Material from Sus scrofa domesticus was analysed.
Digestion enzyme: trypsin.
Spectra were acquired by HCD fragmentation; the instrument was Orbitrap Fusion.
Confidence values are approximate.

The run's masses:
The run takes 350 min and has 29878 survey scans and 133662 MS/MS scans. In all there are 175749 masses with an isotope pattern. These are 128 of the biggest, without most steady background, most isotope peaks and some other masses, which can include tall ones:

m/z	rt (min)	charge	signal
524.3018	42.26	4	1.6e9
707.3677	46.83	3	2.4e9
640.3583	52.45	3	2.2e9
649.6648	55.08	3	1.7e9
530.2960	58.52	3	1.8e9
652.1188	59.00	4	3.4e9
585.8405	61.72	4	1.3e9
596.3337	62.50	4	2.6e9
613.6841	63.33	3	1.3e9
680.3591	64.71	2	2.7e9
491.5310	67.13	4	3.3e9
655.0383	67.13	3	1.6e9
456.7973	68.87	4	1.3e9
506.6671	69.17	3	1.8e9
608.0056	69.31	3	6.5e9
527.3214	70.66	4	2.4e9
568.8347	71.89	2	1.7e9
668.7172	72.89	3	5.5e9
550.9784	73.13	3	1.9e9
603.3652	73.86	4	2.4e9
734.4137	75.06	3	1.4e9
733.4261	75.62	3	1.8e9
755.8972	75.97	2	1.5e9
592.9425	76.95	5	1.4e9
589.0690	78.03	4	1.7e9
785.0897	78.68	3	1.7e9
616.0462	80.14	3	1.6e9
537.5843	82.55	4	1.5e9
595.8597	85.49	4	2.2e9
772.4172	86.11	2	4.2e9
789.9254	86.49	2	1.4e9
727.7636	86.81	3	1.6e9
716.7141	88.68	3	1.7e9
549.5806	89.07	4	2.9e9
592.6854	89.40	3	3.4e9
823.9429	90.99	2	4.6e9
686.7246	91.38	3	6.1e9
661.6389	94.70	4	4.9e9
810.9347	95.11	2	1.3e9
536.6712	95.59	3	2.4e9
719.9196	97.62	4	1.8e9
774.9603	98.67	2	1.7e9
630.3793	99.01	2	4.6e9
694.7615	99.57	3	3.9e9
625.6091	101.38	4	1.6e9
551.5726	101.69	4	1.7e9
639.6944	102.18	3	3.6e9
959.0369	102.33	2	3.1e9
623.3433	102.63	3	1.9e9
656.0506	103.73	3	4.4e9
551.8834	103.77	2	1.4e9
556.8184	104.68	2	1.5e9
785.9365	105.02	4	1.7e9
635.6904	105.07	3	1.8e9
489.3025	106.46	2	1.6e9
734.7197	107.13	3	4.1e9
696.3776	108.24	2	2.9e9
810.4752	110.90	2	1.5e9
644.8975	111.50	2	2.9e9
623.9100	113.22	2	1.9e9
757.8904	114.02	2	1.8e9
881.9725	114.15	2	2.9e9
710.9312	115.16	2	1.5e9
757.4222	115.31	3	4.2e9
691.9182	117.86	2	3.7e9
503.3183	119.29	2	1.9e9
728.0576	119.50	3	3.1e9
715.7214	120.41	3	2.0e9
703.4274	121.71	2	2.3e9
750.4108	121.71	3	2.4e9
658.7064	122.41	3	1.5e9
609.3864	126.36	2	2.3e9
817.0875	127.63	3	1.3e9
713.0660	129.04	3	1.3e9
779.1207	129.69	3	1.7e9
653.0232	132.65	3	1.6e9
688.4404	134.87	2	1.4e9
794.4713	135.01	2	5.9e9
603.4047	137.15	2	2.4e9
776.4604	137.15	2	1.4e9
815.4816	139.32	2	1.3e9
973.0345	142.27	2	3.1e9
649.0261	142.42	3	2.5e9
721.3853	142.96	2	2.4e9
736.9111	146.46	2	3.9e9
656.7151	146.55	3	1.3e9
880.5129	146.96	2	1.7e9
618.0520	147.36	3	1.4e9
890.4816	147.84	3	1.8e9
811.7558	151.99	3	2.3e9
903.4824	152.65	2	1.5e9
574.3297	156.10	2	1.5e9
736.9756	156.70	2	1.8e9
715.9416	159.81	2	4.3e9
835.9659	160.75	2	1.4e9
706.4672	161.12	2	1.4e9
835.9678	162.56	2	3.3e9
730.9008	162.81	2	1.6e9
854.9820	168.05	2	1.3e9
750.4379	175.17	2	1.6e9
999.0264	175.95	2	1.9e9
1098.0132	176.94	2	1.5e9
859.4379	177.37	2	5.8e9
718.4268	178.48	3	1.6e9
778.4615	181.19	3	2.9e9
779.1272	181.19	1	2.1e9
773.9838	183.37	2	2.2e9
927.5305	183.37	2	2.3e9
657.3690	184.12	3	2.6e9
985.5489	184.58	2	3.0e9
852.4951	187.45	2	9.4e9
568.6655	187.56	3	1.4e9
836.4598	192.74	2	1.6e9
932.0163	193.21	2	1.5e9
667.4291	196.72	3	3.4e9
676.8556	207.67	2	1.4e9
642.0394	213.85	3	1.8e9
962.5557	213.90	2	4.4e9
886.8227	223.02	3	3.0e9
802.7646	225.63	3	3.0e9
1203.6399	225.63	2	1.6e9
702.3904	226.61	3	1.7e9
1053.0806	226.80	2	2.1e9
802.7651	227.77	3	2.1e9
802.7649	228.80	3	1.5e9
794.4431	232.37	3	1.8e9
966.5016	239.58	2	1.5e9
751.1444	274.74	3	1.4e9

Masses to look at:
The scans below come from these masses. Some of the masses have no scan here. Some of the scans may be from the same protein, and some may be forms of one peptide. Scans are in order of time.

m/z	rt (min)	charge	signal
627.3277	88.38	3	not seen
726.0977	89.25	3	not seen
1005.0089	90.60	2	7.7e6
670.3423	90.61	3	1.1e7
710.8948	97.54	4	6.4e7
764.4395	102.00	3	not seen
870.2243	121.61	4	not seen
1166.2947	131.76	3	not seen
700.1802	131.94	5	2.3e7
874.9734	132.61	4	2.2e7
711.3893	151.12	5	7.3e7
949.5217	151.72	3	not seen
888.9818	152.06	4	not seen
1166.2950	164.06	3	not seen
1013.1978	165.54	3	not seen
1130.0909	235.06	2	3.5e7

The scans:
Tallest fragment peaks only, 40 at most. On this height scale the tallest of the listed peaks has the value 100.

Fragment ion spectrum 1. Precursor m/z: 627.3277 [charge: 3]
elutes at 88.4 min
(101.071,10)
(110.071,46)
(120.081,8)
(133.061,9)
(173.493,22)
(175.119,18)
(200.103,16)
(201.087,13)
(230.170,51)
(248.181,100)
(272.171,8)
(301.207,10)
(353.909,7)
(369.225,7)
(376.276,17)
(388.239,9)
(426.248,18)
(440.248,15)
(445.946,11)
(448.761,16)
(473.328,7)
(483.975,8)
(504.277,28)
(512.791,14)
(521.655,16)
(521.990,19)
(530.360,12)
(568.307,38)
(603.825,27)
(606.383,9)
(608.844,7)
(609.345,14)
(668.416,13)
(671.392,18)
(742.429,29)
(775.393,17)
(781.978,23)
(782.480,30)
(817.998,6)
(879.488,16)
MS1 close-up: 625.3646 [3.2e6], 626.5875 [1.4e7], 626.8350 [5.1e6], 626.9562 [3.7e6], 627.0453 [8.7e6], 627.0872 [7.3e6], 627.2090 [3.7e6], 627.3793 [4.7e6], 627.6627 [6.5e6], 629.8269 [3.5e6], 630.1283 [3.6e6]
Ions assigned: 301.207 is b1 +(tmt)-A, 671.392 is b4 +LQE, 742.429 is b5 +A, 879.488 is b6 +H, 440.248 is b6^2+, 504.277 is b7^2+ +Q, 568.307 is b8^2+ +Q, 603.825 is b9^2+ +A, 775.393 is b12^2+ +LDD, 200.103 is y2-H2O, 201.087 is y2-NH3, 101.071 is Q immonium, 110.071 is H immonium, 230.170 is whole tag
First choice: (tmt)-ALQEAHQQALDDLQA
Conf.: 99%
Protein: Myosin-7 (MYH7, P79293)

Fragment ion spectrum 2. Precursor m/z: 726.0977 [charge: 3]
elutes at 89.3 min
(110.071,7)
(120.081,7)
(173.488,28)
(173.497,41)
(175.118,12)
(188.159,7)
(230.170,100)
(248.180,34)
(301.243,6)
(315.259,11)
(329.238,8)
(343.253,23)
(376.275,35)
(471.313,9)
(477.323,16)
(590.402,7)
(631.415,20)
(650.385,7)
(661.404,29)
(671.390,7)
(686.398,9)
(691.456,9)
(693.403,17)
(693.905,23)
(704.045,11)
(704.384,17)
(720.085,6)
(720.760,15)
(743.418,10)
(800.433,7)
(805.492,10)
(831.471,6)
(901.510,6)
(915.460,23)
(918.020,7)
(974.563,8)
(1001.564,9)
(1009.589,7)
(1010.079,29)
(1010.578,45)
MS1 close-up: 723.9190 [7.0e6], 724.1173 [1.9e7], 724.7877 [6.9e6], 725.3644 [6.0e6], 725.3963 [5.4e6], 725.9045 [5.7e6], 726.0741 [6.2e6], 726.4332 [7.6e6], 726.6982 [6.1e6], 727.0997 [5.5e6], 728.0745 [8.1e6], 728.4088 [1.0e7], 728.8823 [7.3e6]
Ions assigned: 376.275 is y1 +K(tmt), 477.323 is y2 +T, 590.402 is y3 +L, 691.456 is y4 +T, 805.492 is y5 +N, 631.415 is y7^2+ +K(tmt)V, 343.253 is b1 +(tmt)-L, 471.313 is b2 +Q, 671.390 is b4 +AE, 800.433 is b5 +E, 915.460 is b6 +D, 686.398 is b8^2+ +K(tmt)V, 743.418 is b9^2+ +N, 315.259 is a1, 230.170 is whole tag
First choice: (tmt)-LQAEEDK(tmt)VNTLTK(tmt)
Conf.: 99%
Protein: Myosin-7 (MYH7, P79293) (or a close relative)

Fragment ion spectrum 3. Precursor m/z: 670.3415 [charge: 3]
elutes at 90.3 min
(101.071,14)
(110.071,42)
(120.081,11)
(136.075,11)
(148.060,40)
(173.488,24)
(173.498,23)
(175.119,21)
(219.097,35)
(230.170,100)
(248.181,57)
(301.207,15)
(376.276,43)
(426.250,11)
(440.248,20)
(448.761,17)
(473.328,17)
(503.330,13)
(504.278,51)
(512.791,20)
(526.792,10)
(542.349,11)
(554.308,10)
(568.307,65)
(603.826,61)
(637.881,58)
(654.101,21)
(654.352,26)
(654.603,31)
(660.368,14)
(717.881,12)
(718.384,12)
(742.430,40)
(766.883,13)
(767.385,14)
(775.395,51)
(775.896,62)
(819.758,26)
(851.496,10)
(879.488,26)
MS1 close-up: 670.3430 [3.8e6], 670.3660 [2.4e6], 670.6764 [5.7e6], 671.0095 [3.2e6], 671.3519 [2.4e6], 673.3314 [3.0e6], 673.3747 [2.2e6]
Against scan 1, the neutral mass is about 129.04 Da heavier. Shared peaks include scan 1's b1, b5, b6, b6^2+, b7^2+, b8^2+, b9^2+ and b12^2+.
Ions assigned: 148.060 is y1 +E, 219.097 is y2 +A, 301.207 is b1 +(tmt)-A, 542.349 is b3 +LQ, 742.430 is b5 +EA, 879.488 is b6 +H, 440.248 is b6^2+, 504.278 is b7^2+ +Q, 568.307 is b8^2+ +Q, 603.826 is b9^2+ +A, 660.368 is b10^2+ +L, 717.881 is b11^2+ +D, 775.395 is b12^2+ +D, 766.883 is b12-NH3^2+, 851.496 is a6, 101.071 is Q immonium, 110.071 is H immonium, 230.170 is whole tag, 718.384 is b11^2+ isotope, 767.385 is b12-NH3^2+ isotope, 775.896 is b12^2+ isotope
First choice: (tmt)-ALQEAHQQALDDLQAE
Conf.: 99%
Protein: Myosin-7 (MYH7, P79293)

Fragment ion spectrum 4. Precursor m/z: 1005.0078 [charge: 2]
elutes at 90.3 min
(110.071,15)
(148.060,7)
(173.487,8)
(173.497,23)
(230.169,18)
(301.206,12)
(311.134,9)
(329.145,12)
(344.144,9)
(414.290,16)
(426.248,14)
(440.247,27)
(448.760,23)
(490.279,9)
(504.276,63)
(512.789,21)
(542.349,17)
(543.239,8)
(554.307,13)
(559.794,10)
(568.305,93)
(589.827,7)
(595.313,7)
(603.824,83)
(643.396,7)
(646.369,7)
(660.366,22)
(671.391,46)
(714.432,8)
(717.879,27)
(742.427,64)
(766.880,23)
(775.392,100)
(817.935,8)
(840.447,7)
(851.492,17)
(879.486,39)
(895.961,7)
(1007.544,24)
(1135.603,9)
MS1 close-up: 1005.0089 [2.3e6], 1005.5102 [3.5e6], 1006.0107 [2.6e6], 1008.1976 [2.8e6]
The same neutral mass as scan 3, in a different charge state and at about the same time. The peaks in common include that scan's b5, b6, b8^2+, b9^2+, b10^2+, b11^2+, b12^2+ and y1.
Ions assigned: 148.060 is y1 +E, 301.206 is b1 +(tmt)-A, 414.290 is b2 +L, 542.349 is b3 +Q, 671.391 is b4 +E, 742.427 is b5 +A, 879.486 is b6 +H, 1007.544 is b7 +Q, 1135.603 is b8 +Q, 568.305 is b8^2+, 603.824 is b9^2+ +A, 660.366 is b10^2+ +L, 717.879 is b11^2+ +D, 775.392 is b12^2+ +D, 895.961 is b14^2+ +LQ, 329.145 is y3-H2O, 559.794 is b8-NH3^2+, 595.313 is b9-NH3^2+, 766.880 is b12-NH3^2+, 643.396 is a4, 714.432 is a5, 851.492 is a6, 344.144 is int LDD, 110.071 is H immonium, 230.169 is whole tag
First choice: (tmt)-ALQEAHQQALDDLQAE
Conf.: 99%
Protein: Myosin-7 (MYH7, P79293)

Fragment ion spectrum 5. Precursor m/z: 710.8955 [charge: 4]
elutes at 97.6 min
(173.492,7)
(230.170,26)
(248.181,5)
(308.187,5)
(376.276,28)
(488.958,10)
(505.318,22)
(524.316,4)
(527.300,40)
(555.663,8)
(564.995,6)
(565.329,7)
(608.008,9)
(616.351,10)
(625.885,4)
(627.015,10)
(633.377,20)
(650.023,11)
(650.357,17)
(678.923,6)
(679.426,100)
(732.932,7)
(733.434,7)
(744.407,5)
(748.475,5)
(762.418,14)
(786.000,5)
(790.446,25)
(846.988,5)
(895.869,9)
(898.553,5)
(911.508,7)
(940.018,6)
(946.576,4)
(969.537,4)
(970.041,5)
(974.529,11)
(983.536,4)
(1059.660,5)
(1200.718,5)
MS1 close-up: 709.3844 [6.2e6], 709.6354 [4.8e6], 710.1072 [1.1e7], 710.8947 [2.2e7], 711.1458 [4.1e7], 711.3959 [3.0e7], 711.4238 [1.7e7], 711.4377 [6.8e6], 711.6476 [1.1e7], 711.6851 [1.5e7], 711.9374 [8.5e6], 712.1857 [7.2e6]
Ions assigned: 376.276 is y1 +K(tmt), 505.318 is y2 +E, 633.377 is y3 +Q, 762.418 is y4 +E, 625.885 is b6^2+, 732.932 is b8^2+ +VD, 488.958 is b8^3+, 790.446 is b9^2+ +D, 527.300 is b9^3+, 846.988 is b10^2+ +L, 564.995 is b10^3+, 911.508 is b11^2+ +E, 608.008 is b11^3+, 940.018 is b12^2+ +G, 627.015 is b12^3+, 983.536 is b13^2+ +S, 616.351 is y3-NH3, 308.187 is y3-H2O^2+, 744.407 is y4-H2O, 974.529 is b13-H2O^2+, 230.170 is whole tag, 565.329 is b10^3+ isotope, 733.434 is b8^2+ isotope
First choice: (tmt)-VK(tmt)LEQH(cam)VDDLEGSLEQEK(tmt)
Conf.: 70%
Protein: Myosin-7 (MYH7, P79293), if the peptide is right

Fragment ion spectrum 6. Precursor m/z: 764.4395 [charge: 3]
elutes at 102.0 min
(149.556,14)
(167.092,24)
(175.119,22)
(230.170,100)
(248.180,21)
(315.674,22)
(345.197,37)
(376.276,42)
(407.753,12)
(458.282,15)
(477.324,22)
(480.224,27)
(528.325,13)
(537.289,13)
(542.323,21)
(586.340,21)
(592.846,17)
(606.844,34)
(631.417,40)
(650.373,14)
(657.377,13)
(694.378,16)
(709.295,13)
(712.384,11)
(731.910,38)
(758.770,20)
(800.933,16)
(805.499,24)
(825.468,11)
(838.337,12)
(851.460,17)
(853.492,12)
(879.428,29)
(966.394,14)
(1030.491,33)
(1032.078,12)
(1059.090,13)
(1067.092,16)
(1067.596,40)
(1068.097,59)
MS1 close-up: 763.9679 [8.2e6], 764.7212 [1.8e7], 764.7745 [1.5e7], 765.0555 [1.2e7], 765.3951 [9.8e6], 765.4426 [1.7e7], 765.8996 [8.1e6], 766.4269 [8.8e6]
Compared with scan 2, this peptide measures about 115.03 Da heavier. Shared peaks include that scan's y1, y2, y5 and y7^2+. Shifted by that mass, divided by the ion's charge: that scan's b1 to 458.282 (b2 here), b2 to 586.340 (b3 here), b6 to 1030.491 (b7 here), b9^2+ to 800.933 (b10^2+ here).
Ions assigned: 376.276 is y1 +K(tmt), 477.324 is y2 +T, 805.499 is y5 +NTL, 631.417 is y7^2+ +K(tmt)V, 853.492 is y11^2+, 345.197 is b1 +(tmt)-D, 458.282 is b2 +L, 586.340 is b3 +Q, 657.377 is b4 +A, 1030.491 is b7 +EED, 694.378 is b8^2+ +K(tmt), 800.933 is b10^2+ +VN, 851.460 is b11^2+ +T, 758.770 is precursor-NH3^3+, 230.170 is whole tag
First choice: (tmt)-DLQAEEDK(tmt)VNTLTK(tmt)
Conf.: 99%
Protein: Myosin-7 (MYH7, P79293) (or a close relative)

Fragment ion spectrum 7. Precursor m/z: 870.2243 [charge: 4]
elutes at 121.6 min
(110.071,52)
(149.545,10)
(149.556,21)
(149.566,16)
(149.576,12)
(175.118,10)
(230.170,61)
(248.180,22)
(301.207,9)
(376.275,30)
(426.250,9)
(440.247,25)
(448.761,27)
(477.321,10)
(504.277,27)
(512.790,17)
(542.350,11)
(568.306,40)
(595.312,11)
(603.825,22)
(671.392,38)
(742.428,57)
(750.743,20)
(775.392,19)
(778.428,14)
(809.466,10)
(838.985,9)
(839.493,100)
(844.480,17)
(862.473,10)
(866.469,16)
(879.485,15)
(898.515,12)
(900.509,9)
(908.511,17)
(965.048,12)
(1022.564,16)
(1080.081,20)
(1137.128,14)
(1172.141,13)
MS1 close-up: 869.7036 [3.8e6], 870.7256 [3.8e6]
Ions assigned: 376.275 is y1 +K(tmt), 477.321 is y2 +T, 844.480 is y11^2+, 908.511 is y12^2+ +Q, 965.048 is y13^2+ +L, 1022.564 is y14^2+ +D, 1080.081 is y15^2+ +D, 1172.141 is y17^2+ +AL, 301.207 is b1 +(tmt)-A, 542.350 is b3 +LQ, 671.392 is b4 +E, 742.428 is b5 +A, 879.485 is b6 +H, 440.247 is b6^2+, 504.277 is b7^2+ +Q, 568.306 is b8^2+ +Q, 603.825 is b9^2+ +A, 775.392 is b12^2+ +LDD, 595.312 is b9-NH3^2+, 110.071 is H immonium, 230.170 is whole tag
First choice: (tmt)-ALQEAHQQALDDLQAEED(-h2o)K(tmt)VNTLTK(tmt)
Conf.: 40%
Other candidates: (tmt)-ALQEAHQQALDDLQAE(-h2o)EDK(tmt)VNTLTK(tmt) 25%; (tmt)-ALQEAHQQALDDLQAEE(-h2o)DK(tmt)VNTLTK(tmt) 25%
Protein: Myosin-7 (MYH7, P79293)

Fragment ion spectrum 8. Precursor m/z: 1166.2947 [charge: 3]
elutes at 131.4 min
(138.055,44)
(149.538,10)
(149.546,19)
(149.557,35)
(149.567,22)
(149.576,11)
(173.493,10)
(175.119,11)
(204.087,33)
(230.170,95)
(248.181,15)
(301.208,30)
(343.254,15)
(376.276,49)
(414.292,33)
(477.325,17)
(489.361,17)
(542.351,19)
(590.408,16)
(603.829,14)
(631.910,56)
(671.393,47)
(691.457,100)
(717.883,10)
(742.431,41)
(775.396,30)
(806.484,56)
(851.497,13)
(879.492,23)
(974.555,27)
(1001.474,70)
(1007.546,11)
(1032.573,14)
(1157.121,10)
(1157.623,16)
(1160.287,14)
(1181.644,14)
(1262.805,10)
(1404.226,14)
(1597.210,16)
Against scan 2, this peptide measures about 1320.59 Da heavier. The peaks in common include scan 2's y1, y2, y3 and y4.
Ions assigned: 376.276 is y1 +K(tmt), 477.325 is y2 +T, 590.408 is y3 +L, 691.457 is y4 +T, 806.484 is y5 +N(deam), 1262.805 is y7 +K(tmt)V, 631.910 is y7^2+, 974.555 is y13^2+, 1181.644 is y17^2+, 301.208 is b1 +(tmt)-A, 414.292 is b2 +L, 542.351 is b3 +Q, 671.393 is b4 +E, 742.431 is b5 +A, 879.492 is b6 +H, 1007.546 is b7 +Q, 603.829 is b9^2+ +QA, 717.883 is b11^2+ +LD, 775.396 is b12^2+ +D, 851.497 is a6, 1160.287 is precursor-H2O^3+, 230.170 is whole tag
First choice: (tmt)-ALQEAHQQALDDLQAEEDK(tmt)VN(deam)TLTK(tmt)
Conf.: 99%
Protein: Myosin-7 (MYH7, P79293)

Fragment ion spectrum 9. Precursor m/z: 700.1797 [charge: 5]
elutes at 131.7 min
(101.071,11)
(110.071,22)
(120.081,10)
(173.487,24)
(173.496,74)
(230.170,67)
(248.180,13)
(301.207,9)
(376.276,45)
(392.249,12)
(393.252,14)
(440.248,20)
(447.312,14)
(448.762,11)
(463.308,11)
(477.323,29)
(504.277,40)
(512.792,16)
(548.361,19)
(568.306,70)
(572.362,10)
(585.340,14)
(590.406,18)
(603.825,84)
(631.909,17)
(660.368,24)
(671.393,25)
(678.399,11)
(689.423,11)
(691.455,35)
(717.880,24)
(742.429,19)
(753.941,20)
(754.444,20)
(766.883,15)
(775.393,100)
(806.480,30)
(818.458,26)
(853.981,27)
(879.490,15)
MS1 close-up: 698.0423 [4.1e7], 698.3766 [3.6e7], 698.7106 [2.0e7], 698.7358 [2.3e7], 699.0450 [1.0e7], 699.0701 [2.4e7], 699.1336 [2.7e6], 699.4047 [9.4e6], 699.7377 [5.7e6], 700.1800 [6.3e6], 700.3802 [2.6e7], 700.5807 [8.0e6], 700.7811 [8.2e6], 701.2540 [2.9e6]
The same neutral mass as scan 8, in a different charge state and at about the same time. The peaks in common include that scan's b11^2+, b12^2+, y1, y2, y3, y4, y5 and y7^2+.
Ions assigned: 376.276 is y1 +K(tmt), 477.323 is y2 +T, 590.406 is y3 +L, 691.455 is y4 +T, 806.480 is y5 +N(deam), 631.909 is y7^2+ +K(tmt)V, 689.423 is y8^2+ +D, 753.941 is y9^2+ +E, 818.458 is y10^2+ +E, 853.981 is y11^2+ +A, 301.207 is b1 +(tmt)-A, 671.393 is b4 +LQE, 742.429 is b5 +A, 879.490 is b6 +H, 440.248 is b6^2+, 504.277 is b7^2+ +Q, 568.306 is b8^2+ +Q, 603.825 is b9^2+ +A, 660.368 is b10^2+ +L, 717.880 is b11^2+ +D, 775.393 is b12^2+ +D, 766.883 is b12-NH3^2+, 572.362 is int DK(tmt)V, 101.071 is Q immonium, 110.071 is H immonium, 230.170 is whole tag, 754.444 is y9^2+ isotope
First choice: (tmt)-ALQEAHQQALDDLQAEEDK(tmt)VN(deam)TLTK(tmt)
Conf.: 99%
Protein: Myosin-7 (MYH7, P79293)

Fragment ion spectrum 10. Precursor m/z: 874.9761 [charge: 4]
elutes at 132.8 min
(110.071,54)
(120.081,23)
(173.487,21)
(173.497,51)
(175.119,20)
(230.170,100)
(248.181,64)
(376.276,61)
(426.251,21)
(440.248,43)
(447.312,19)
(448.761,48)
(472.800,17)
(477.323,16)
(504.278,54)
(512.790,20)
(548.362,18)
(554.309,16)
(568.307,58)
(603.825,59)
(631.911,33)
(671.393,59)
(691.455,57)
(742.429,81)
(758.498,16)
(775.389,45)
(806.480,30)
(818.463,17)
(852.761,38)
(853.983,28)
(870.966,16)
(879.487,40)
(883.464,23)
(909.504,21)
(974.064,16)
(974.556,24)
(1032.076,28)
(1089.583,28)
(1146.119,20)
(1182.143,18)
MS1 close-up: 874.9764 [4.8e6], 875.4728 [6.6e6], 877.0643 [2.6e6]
Same neutral mass as scan 8, at another charge. Shared peaks include scan 8's b9^2+, b12^2+, y1, y2, y4, y5, y7^2+ and y13^2+.
Ions assigned: 376.276 is y1 +K(tmt), 477.323 is y2 +T, 691.455 is y4 +TL, 806.480 is y5 +N(deam), 631.911 is y7^2+ +K(tmt)V, 818.463 is y10^2+ +EED, 853.983 is y11^2+ +A, 974.556 is y13^2+ +LQ, 1032.076 is y14^2+ +D, 1089.583 is y15^2+ +D, 1146.119 is y16^2+ +L, 671.393 is b4, 742.429 is b5 +A, 879.487 is b6 +H, 440.248 is b6^2+, 504.278 is b7^2+ +Q, 568.307 is b8^2+ +Q, 603.825 is b9^2+ +A, 775.389 is b12^2+ +LDD, 909.504 is y12-NH3^2+, 110.071 is H immonium, 230.170 is whole tag
First choice: (tmt)-ALQEAHQQALDDLQAEEDK(tmt)VN(deam)TLTK(tmt)
Conf.: 99%
Protein: Myosin-7 (MYH7, P79293)

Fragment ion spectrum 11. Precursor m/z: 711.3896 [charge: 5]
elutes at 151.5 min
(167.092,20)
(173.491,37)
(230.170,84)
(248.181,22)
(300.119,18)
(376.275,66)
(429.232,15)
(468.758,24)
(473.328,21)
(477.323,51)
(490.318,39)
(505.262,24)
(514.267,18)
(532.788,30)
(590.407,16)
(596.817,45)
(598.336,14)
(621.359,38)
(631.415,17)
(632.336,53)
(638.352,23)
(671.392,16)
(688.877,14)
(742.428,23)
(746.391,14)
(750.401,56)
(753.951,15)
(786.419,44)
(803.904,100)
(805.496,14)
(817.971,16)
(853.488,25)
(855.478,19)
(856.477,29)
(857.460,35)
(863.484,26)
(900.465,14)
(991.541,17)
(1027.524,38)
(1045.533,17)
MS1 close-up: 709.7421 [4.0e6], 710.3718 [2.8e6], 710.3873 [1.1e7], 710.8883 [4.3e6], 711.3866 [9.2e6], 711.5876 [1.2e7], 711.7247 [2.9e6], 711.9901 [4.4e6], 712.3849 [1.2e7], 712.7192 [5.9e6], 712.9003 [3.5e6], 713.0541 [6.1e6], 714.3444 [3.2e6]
Against scan 10, this peptide measures about 56.04 Da heavier. The peaks in common include scan 10's b4, b5, y1 and y2.
Ions assigned: 376.275 is y1 +K(tmt), 477.323 is y2 +T, 590.407 is y3 +L, 805.496 is y5 +NT, 631.415 is y7^2+ +K(tmt)V, 817.971 is y10^2+ +EED, 853.488 is y11^2+ +A, 671.392 is b4, 742.428 is b5 +A, 468.758 is b6^2+ +H(cam), 532.788 is b7^2+ +Q, 596.817 is b8^2+ +Q, 632.336 is b9^2+ +A, 688.877 is b10^2+ +L, 746.391 is b11^2+ +D, 803.904 is b12^2+ +D, 230.170 is whole tag
First choice: (tmt)-ALQEAH(cam)QQALDDLQAEEDK(tmt)VNTLTK(tmt)
Conf.: 90%
Protein: Myosin-7 (MYH7, P79293)

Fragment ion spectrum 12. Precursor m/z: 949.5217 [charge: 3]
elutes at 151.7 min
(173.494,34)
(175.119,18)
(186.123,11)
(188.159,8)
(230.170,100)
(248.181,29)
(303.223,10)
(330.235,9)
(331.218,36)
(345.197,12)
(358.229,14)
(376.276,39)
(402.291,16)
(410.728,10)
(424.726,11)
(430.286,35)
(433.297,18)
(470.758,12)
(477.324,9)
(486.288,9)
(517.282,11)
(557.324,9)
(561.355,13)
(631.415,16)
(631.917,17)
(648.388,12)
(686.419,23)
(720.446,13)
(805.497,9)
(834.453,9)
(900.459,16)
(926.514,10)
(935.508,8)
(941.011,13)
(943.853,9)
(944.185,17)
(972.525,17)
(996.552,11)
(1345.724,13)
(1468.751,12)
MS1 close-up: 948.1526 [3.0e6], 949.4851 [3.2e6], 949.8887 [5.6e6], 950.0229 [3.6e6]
Relative to scan 6, this peptide measures about 555.25 Da heavier. The peaks in common include scan 6's y1, y2, y5 and y7^2+. Moved by the same mass: scan 6's b1 to 900.459 (b6 here).
Ions assigned: 376.276 is y1 +K(tmt), 477.324 is y2 +T, 805.497 is y5 +NTL, 631.415 is y7^2+ +K(tmt)V, 358.229 is b1 +(tmt)-Q, 486.288 is b2 +Q, 557.324 is b3 +A, 900.459 is b6 +LDD, 330.235 is a1, 943.853 is precursor-NH3^3+, 230.170 is whole tag, 631.917 is y7^2+ isotope, 944.185 is precursor-NH3^3+ isotope
First choice: (tmt)-QQALDDLQAEEDK(tmt)VNTLTK(tmt)
Conf.: 90%
Protein: Myosin-7 (MYH7, P79293)

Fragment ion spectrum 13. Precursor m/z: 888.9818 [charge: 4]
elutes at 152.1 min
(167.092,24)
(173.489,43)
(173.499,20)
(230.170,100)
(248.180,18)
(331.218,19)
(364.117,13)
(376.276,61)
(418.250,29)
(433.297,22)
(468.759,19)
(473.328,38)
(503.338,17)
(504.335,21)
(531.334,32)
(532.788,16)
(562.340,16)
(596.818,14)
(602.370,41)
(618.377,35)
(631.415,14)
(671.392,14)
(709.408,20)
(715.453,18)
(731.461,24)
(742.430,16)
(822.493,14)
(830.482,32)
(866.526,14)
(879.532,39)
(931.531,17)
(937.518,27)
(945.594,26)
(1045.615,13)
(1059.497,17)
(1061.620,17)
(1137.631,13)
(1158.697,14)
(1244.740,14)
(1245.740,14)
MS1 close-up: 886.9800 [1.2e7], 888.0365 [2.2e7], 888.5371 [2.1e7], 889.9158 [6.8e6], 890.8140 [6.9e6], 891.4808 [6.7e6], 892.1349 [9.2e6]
Ions assigned: 376.276 is y1 +K(tmt), 631.415 is y7^2+, 671.392 is b4, 742.430 is b5 +A, 468.759 is b6^2+ +H(cam), 532.788 is b7^2+ +Q, 596.818 is b8^2+ +Q, 230.170 is whole tag
First choice: (tmt)-ALQEAH(cam)QQALDDLQAEEDK(tmt)VNTLTK(tmt)
Conf.: 40%
Protein: Myosin-7 (MYH7, P79293), if the peptide is right

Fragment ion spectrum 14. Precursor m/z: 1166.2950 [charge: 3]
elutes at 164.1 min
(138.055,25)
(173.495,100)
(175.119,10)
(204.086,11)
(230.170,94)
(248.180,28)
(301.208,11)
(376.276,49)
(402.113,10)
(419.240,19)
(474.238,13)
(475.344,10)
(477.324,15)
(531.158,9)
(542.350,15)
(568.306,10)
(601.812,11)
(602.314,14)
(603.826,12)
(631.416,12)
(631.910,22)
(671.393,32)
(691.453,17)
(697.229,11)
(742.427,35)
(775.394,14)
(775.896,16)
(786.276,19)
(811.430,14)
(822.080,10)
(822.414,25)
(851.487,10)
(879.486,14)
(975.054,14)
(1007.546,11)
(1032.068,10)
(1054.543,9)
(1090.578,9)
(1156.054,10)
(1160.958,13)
Same precursor as scan 8, but 33 min later. Shared peaks include that scan's b6, b7, b9^2+, b12^2+, y1, y2, y4 and y7^2+.
Ions assigned: 376.276 is y1 +K(tmt), 477.324 is y2 +T, 691.453 is y4 +TL, 631.910 is y7^2+ +K(tmt)VN(deam), 1032.068 is y14^2+, 301.208 is b1 +(tmt)-A, 542.350 is b3 +LQ, 671.393 is b4 +E, 742.427 is b5 +A, 879.486 is b6 +H, 1007.546 is b7 +Q, 568.306 is b8^2+ +Q, 603.826 is b9^2+ +A, 775.394 is b12^2+ +LDD, 230.170 is whole tag, 775.896 is b12^2+ isotope
First choice: (tmt)-ALQEAHQQALDDLQAEEDK(tmt)VN(deam)TLTK(tmt)
Conf.: 65%
Other candidates: (tmt)-ALQEAHQQALDDLQ(deam)AEEDK(tmt)VNTLTK(tmt) 20%
Protein: Myosin-7 (MYH7, P79293)

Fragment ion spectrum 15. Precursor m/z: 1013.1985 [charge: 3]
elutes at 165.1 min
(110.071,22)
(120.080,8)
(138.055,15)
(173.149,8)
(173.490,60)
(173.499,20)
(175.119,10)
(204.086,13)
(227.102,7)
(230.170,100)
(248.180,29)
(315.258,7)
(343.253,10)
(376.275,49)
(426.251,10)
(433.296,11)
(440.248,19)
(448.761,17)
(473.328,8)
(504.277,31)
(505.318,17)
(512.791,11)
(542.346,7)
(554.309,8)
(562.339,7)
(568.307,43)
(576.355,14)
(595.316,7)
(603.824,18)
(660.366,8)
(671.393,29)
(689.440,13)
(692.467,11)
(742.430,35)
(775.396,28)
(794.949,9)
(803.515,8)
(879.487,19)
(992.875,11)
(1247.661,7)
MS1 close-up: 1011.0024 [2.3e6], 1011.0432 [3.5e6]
Compared with scan 3, the neutral mass is about 1028.57 Da heavier. Shared peaks include that scan's b5, b6, b6^2+, b7^2+, b8^2+, b9^2+, b10^2+ and b12^2+. Moved by the same mass: that scan's y2 to 1247.661 (y9 here).
Ions assigned: 803.515 is y5, 1247.661 is y9, 542.346 is b3 +(tmt)-ALQ, 671.393 is b4 +E, 742.430 is b5 +A, 879.487 is b6 +H, 440.248 is b6^2+, 504.277 is b7^2+ +Q, 568.307 is b8^2+ +Q, 603.824 is b9^2+ +A, 660.366 is b10^2+ +L, 775.396 is b12^2+ +DD, 595.316 is b9-NH3^2+, 110.071 is H immonium, 230.170 is whole tag
First choice: (tmt)-ALQEAHQQALDDLQAEEDK(tmt)VNTL
Conf.: 98%
Protein: Myosin-7 (MYH7, P79293)

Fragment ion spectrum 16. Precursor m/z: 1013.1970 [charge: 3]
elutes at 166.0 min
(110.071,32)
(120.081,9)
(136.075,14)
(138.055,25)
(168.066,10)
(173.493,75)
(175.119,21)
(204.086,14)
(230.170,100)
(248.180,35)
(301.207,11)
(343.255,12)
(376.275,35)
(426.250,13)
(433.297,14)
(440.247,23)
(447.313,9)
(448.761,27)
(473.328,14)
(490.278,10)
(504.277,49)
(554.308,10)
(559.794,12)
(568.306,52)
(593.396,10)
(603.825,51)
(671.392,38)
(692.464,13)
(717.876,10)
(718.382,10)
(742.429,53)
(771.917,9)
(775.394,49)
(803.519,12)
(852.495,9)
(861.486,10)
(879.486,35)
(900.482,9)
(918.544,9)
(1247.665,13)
The same precursor as scan 15. The peaks in common include that scan's b6, b6^2+, b7^2+, b8^2+, b9^2+, b12^2+, y5 and y9.
Ions assigned: 803.519 is y5, 918.544 is y6 +D, 1247.665 is y9 +AEE, 301.207 is b1 +(tmt)-A, 671.392 is b4 +LQE, 742.429 is b5 +A, 879.486 is b6 +H, 440.247 is b6^2+, 504.277 is b7^2+ +Q, 568.306 is b8^2+ +Q, 603.825 is b9^2+ +A, 717.876 is b11^2+ +LD, 775.394 is b12^2+ +D, 559.794 is b8-NH3^2+, 110.071 is H immonium, 230.170 is whole tag, 718.382 is b11^2+ isotope
First choice: (tmt)-ALQEAHQQALDDLQAEEDK(tmt)VNTL
Conf.: 99%
Protein: Myosin-7 (MYH7, P79293)

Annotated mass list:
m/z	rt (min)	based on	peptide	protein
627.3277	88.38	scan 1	(tmt)-ALQEAHQQALDDLQA	MYH7
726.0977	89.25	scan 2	(tmt)-LQAEEDK(tmt)VNTLTK(tmt)	MYH7 (or a close relative)
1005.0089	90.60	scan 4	(tmt)-ALQEAHQQALDDLQAE	MYH7
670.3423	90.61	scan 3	(tmt)-ALQEAHQQALDDLQAE	MYH7
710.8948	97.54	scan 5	(tmt)-VK(tmt)LEQH(cam)VDDLEGSLEQEK(tmt) (uncertain)	MYH7, if the peptide is right
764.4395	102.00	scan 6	(tmt)-DLQAEEDK(tmt)VNTLTK(tmt)	MYH7 (or a close relative)
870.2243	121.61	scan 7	(tmt)-ALQEAHQQALDDLQAEED(-h2o)K(tmt)VNTLTK(tmt) (site uncertain)	MYH7
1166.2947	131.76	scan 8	(tmt)-ALQEAHQQALDDLQAEEDK(tmt)VN(deam)TLTK(tmt)	MYH7
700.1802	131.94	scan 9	(tmt)-ALQEAHQQALDDLQAEEDK(tmt)VN(deam)TLTK(tmt)	MYH7
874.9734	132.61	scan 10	(tmt)-ALQEAHQQALDDLQAEEDK(tmt)VN(deam)TLTK(tmt)	MYH7
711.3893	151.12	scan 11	(tmt)-ALQEAH(cam)QQALDDLQAEEDK(tmt)VNTLTK(tmt)	MYH7
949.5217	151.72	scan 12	(tmt)-QQALDDLQAEEDK(tmt)VNTLTK(tmt)	MYH7
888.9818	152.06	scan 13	(tmt)-ALQEAH(cam)QQALDDLQAEEDK(tmt)VNTLTK(tmt) (only a guess)	MYH7, if the peptide is right
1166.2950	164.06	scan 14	(tmt)-ALQEAHQQALDDLQAEEDK(tmt)VN(deam)TLTK(tmt) (site uncertain)	MYH7
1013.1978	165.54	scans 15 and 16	(tmt)-ALQEAHQQALDDLQAEEDK(tmt)VNTL	MYH7
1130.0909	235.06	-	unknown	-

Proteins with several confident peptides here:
- Scans 1, 2, 3, 4, 6, 7, 8, 9, 10, 11, 12, 14, 15 and 16: 7 peptides of Myosin-7 (MYH7, P79293). These scans cover residues 998-1022 of its 1935 residues. 2 of the peptides could also come from a close relative. Scans 5 and 13 may belong here too.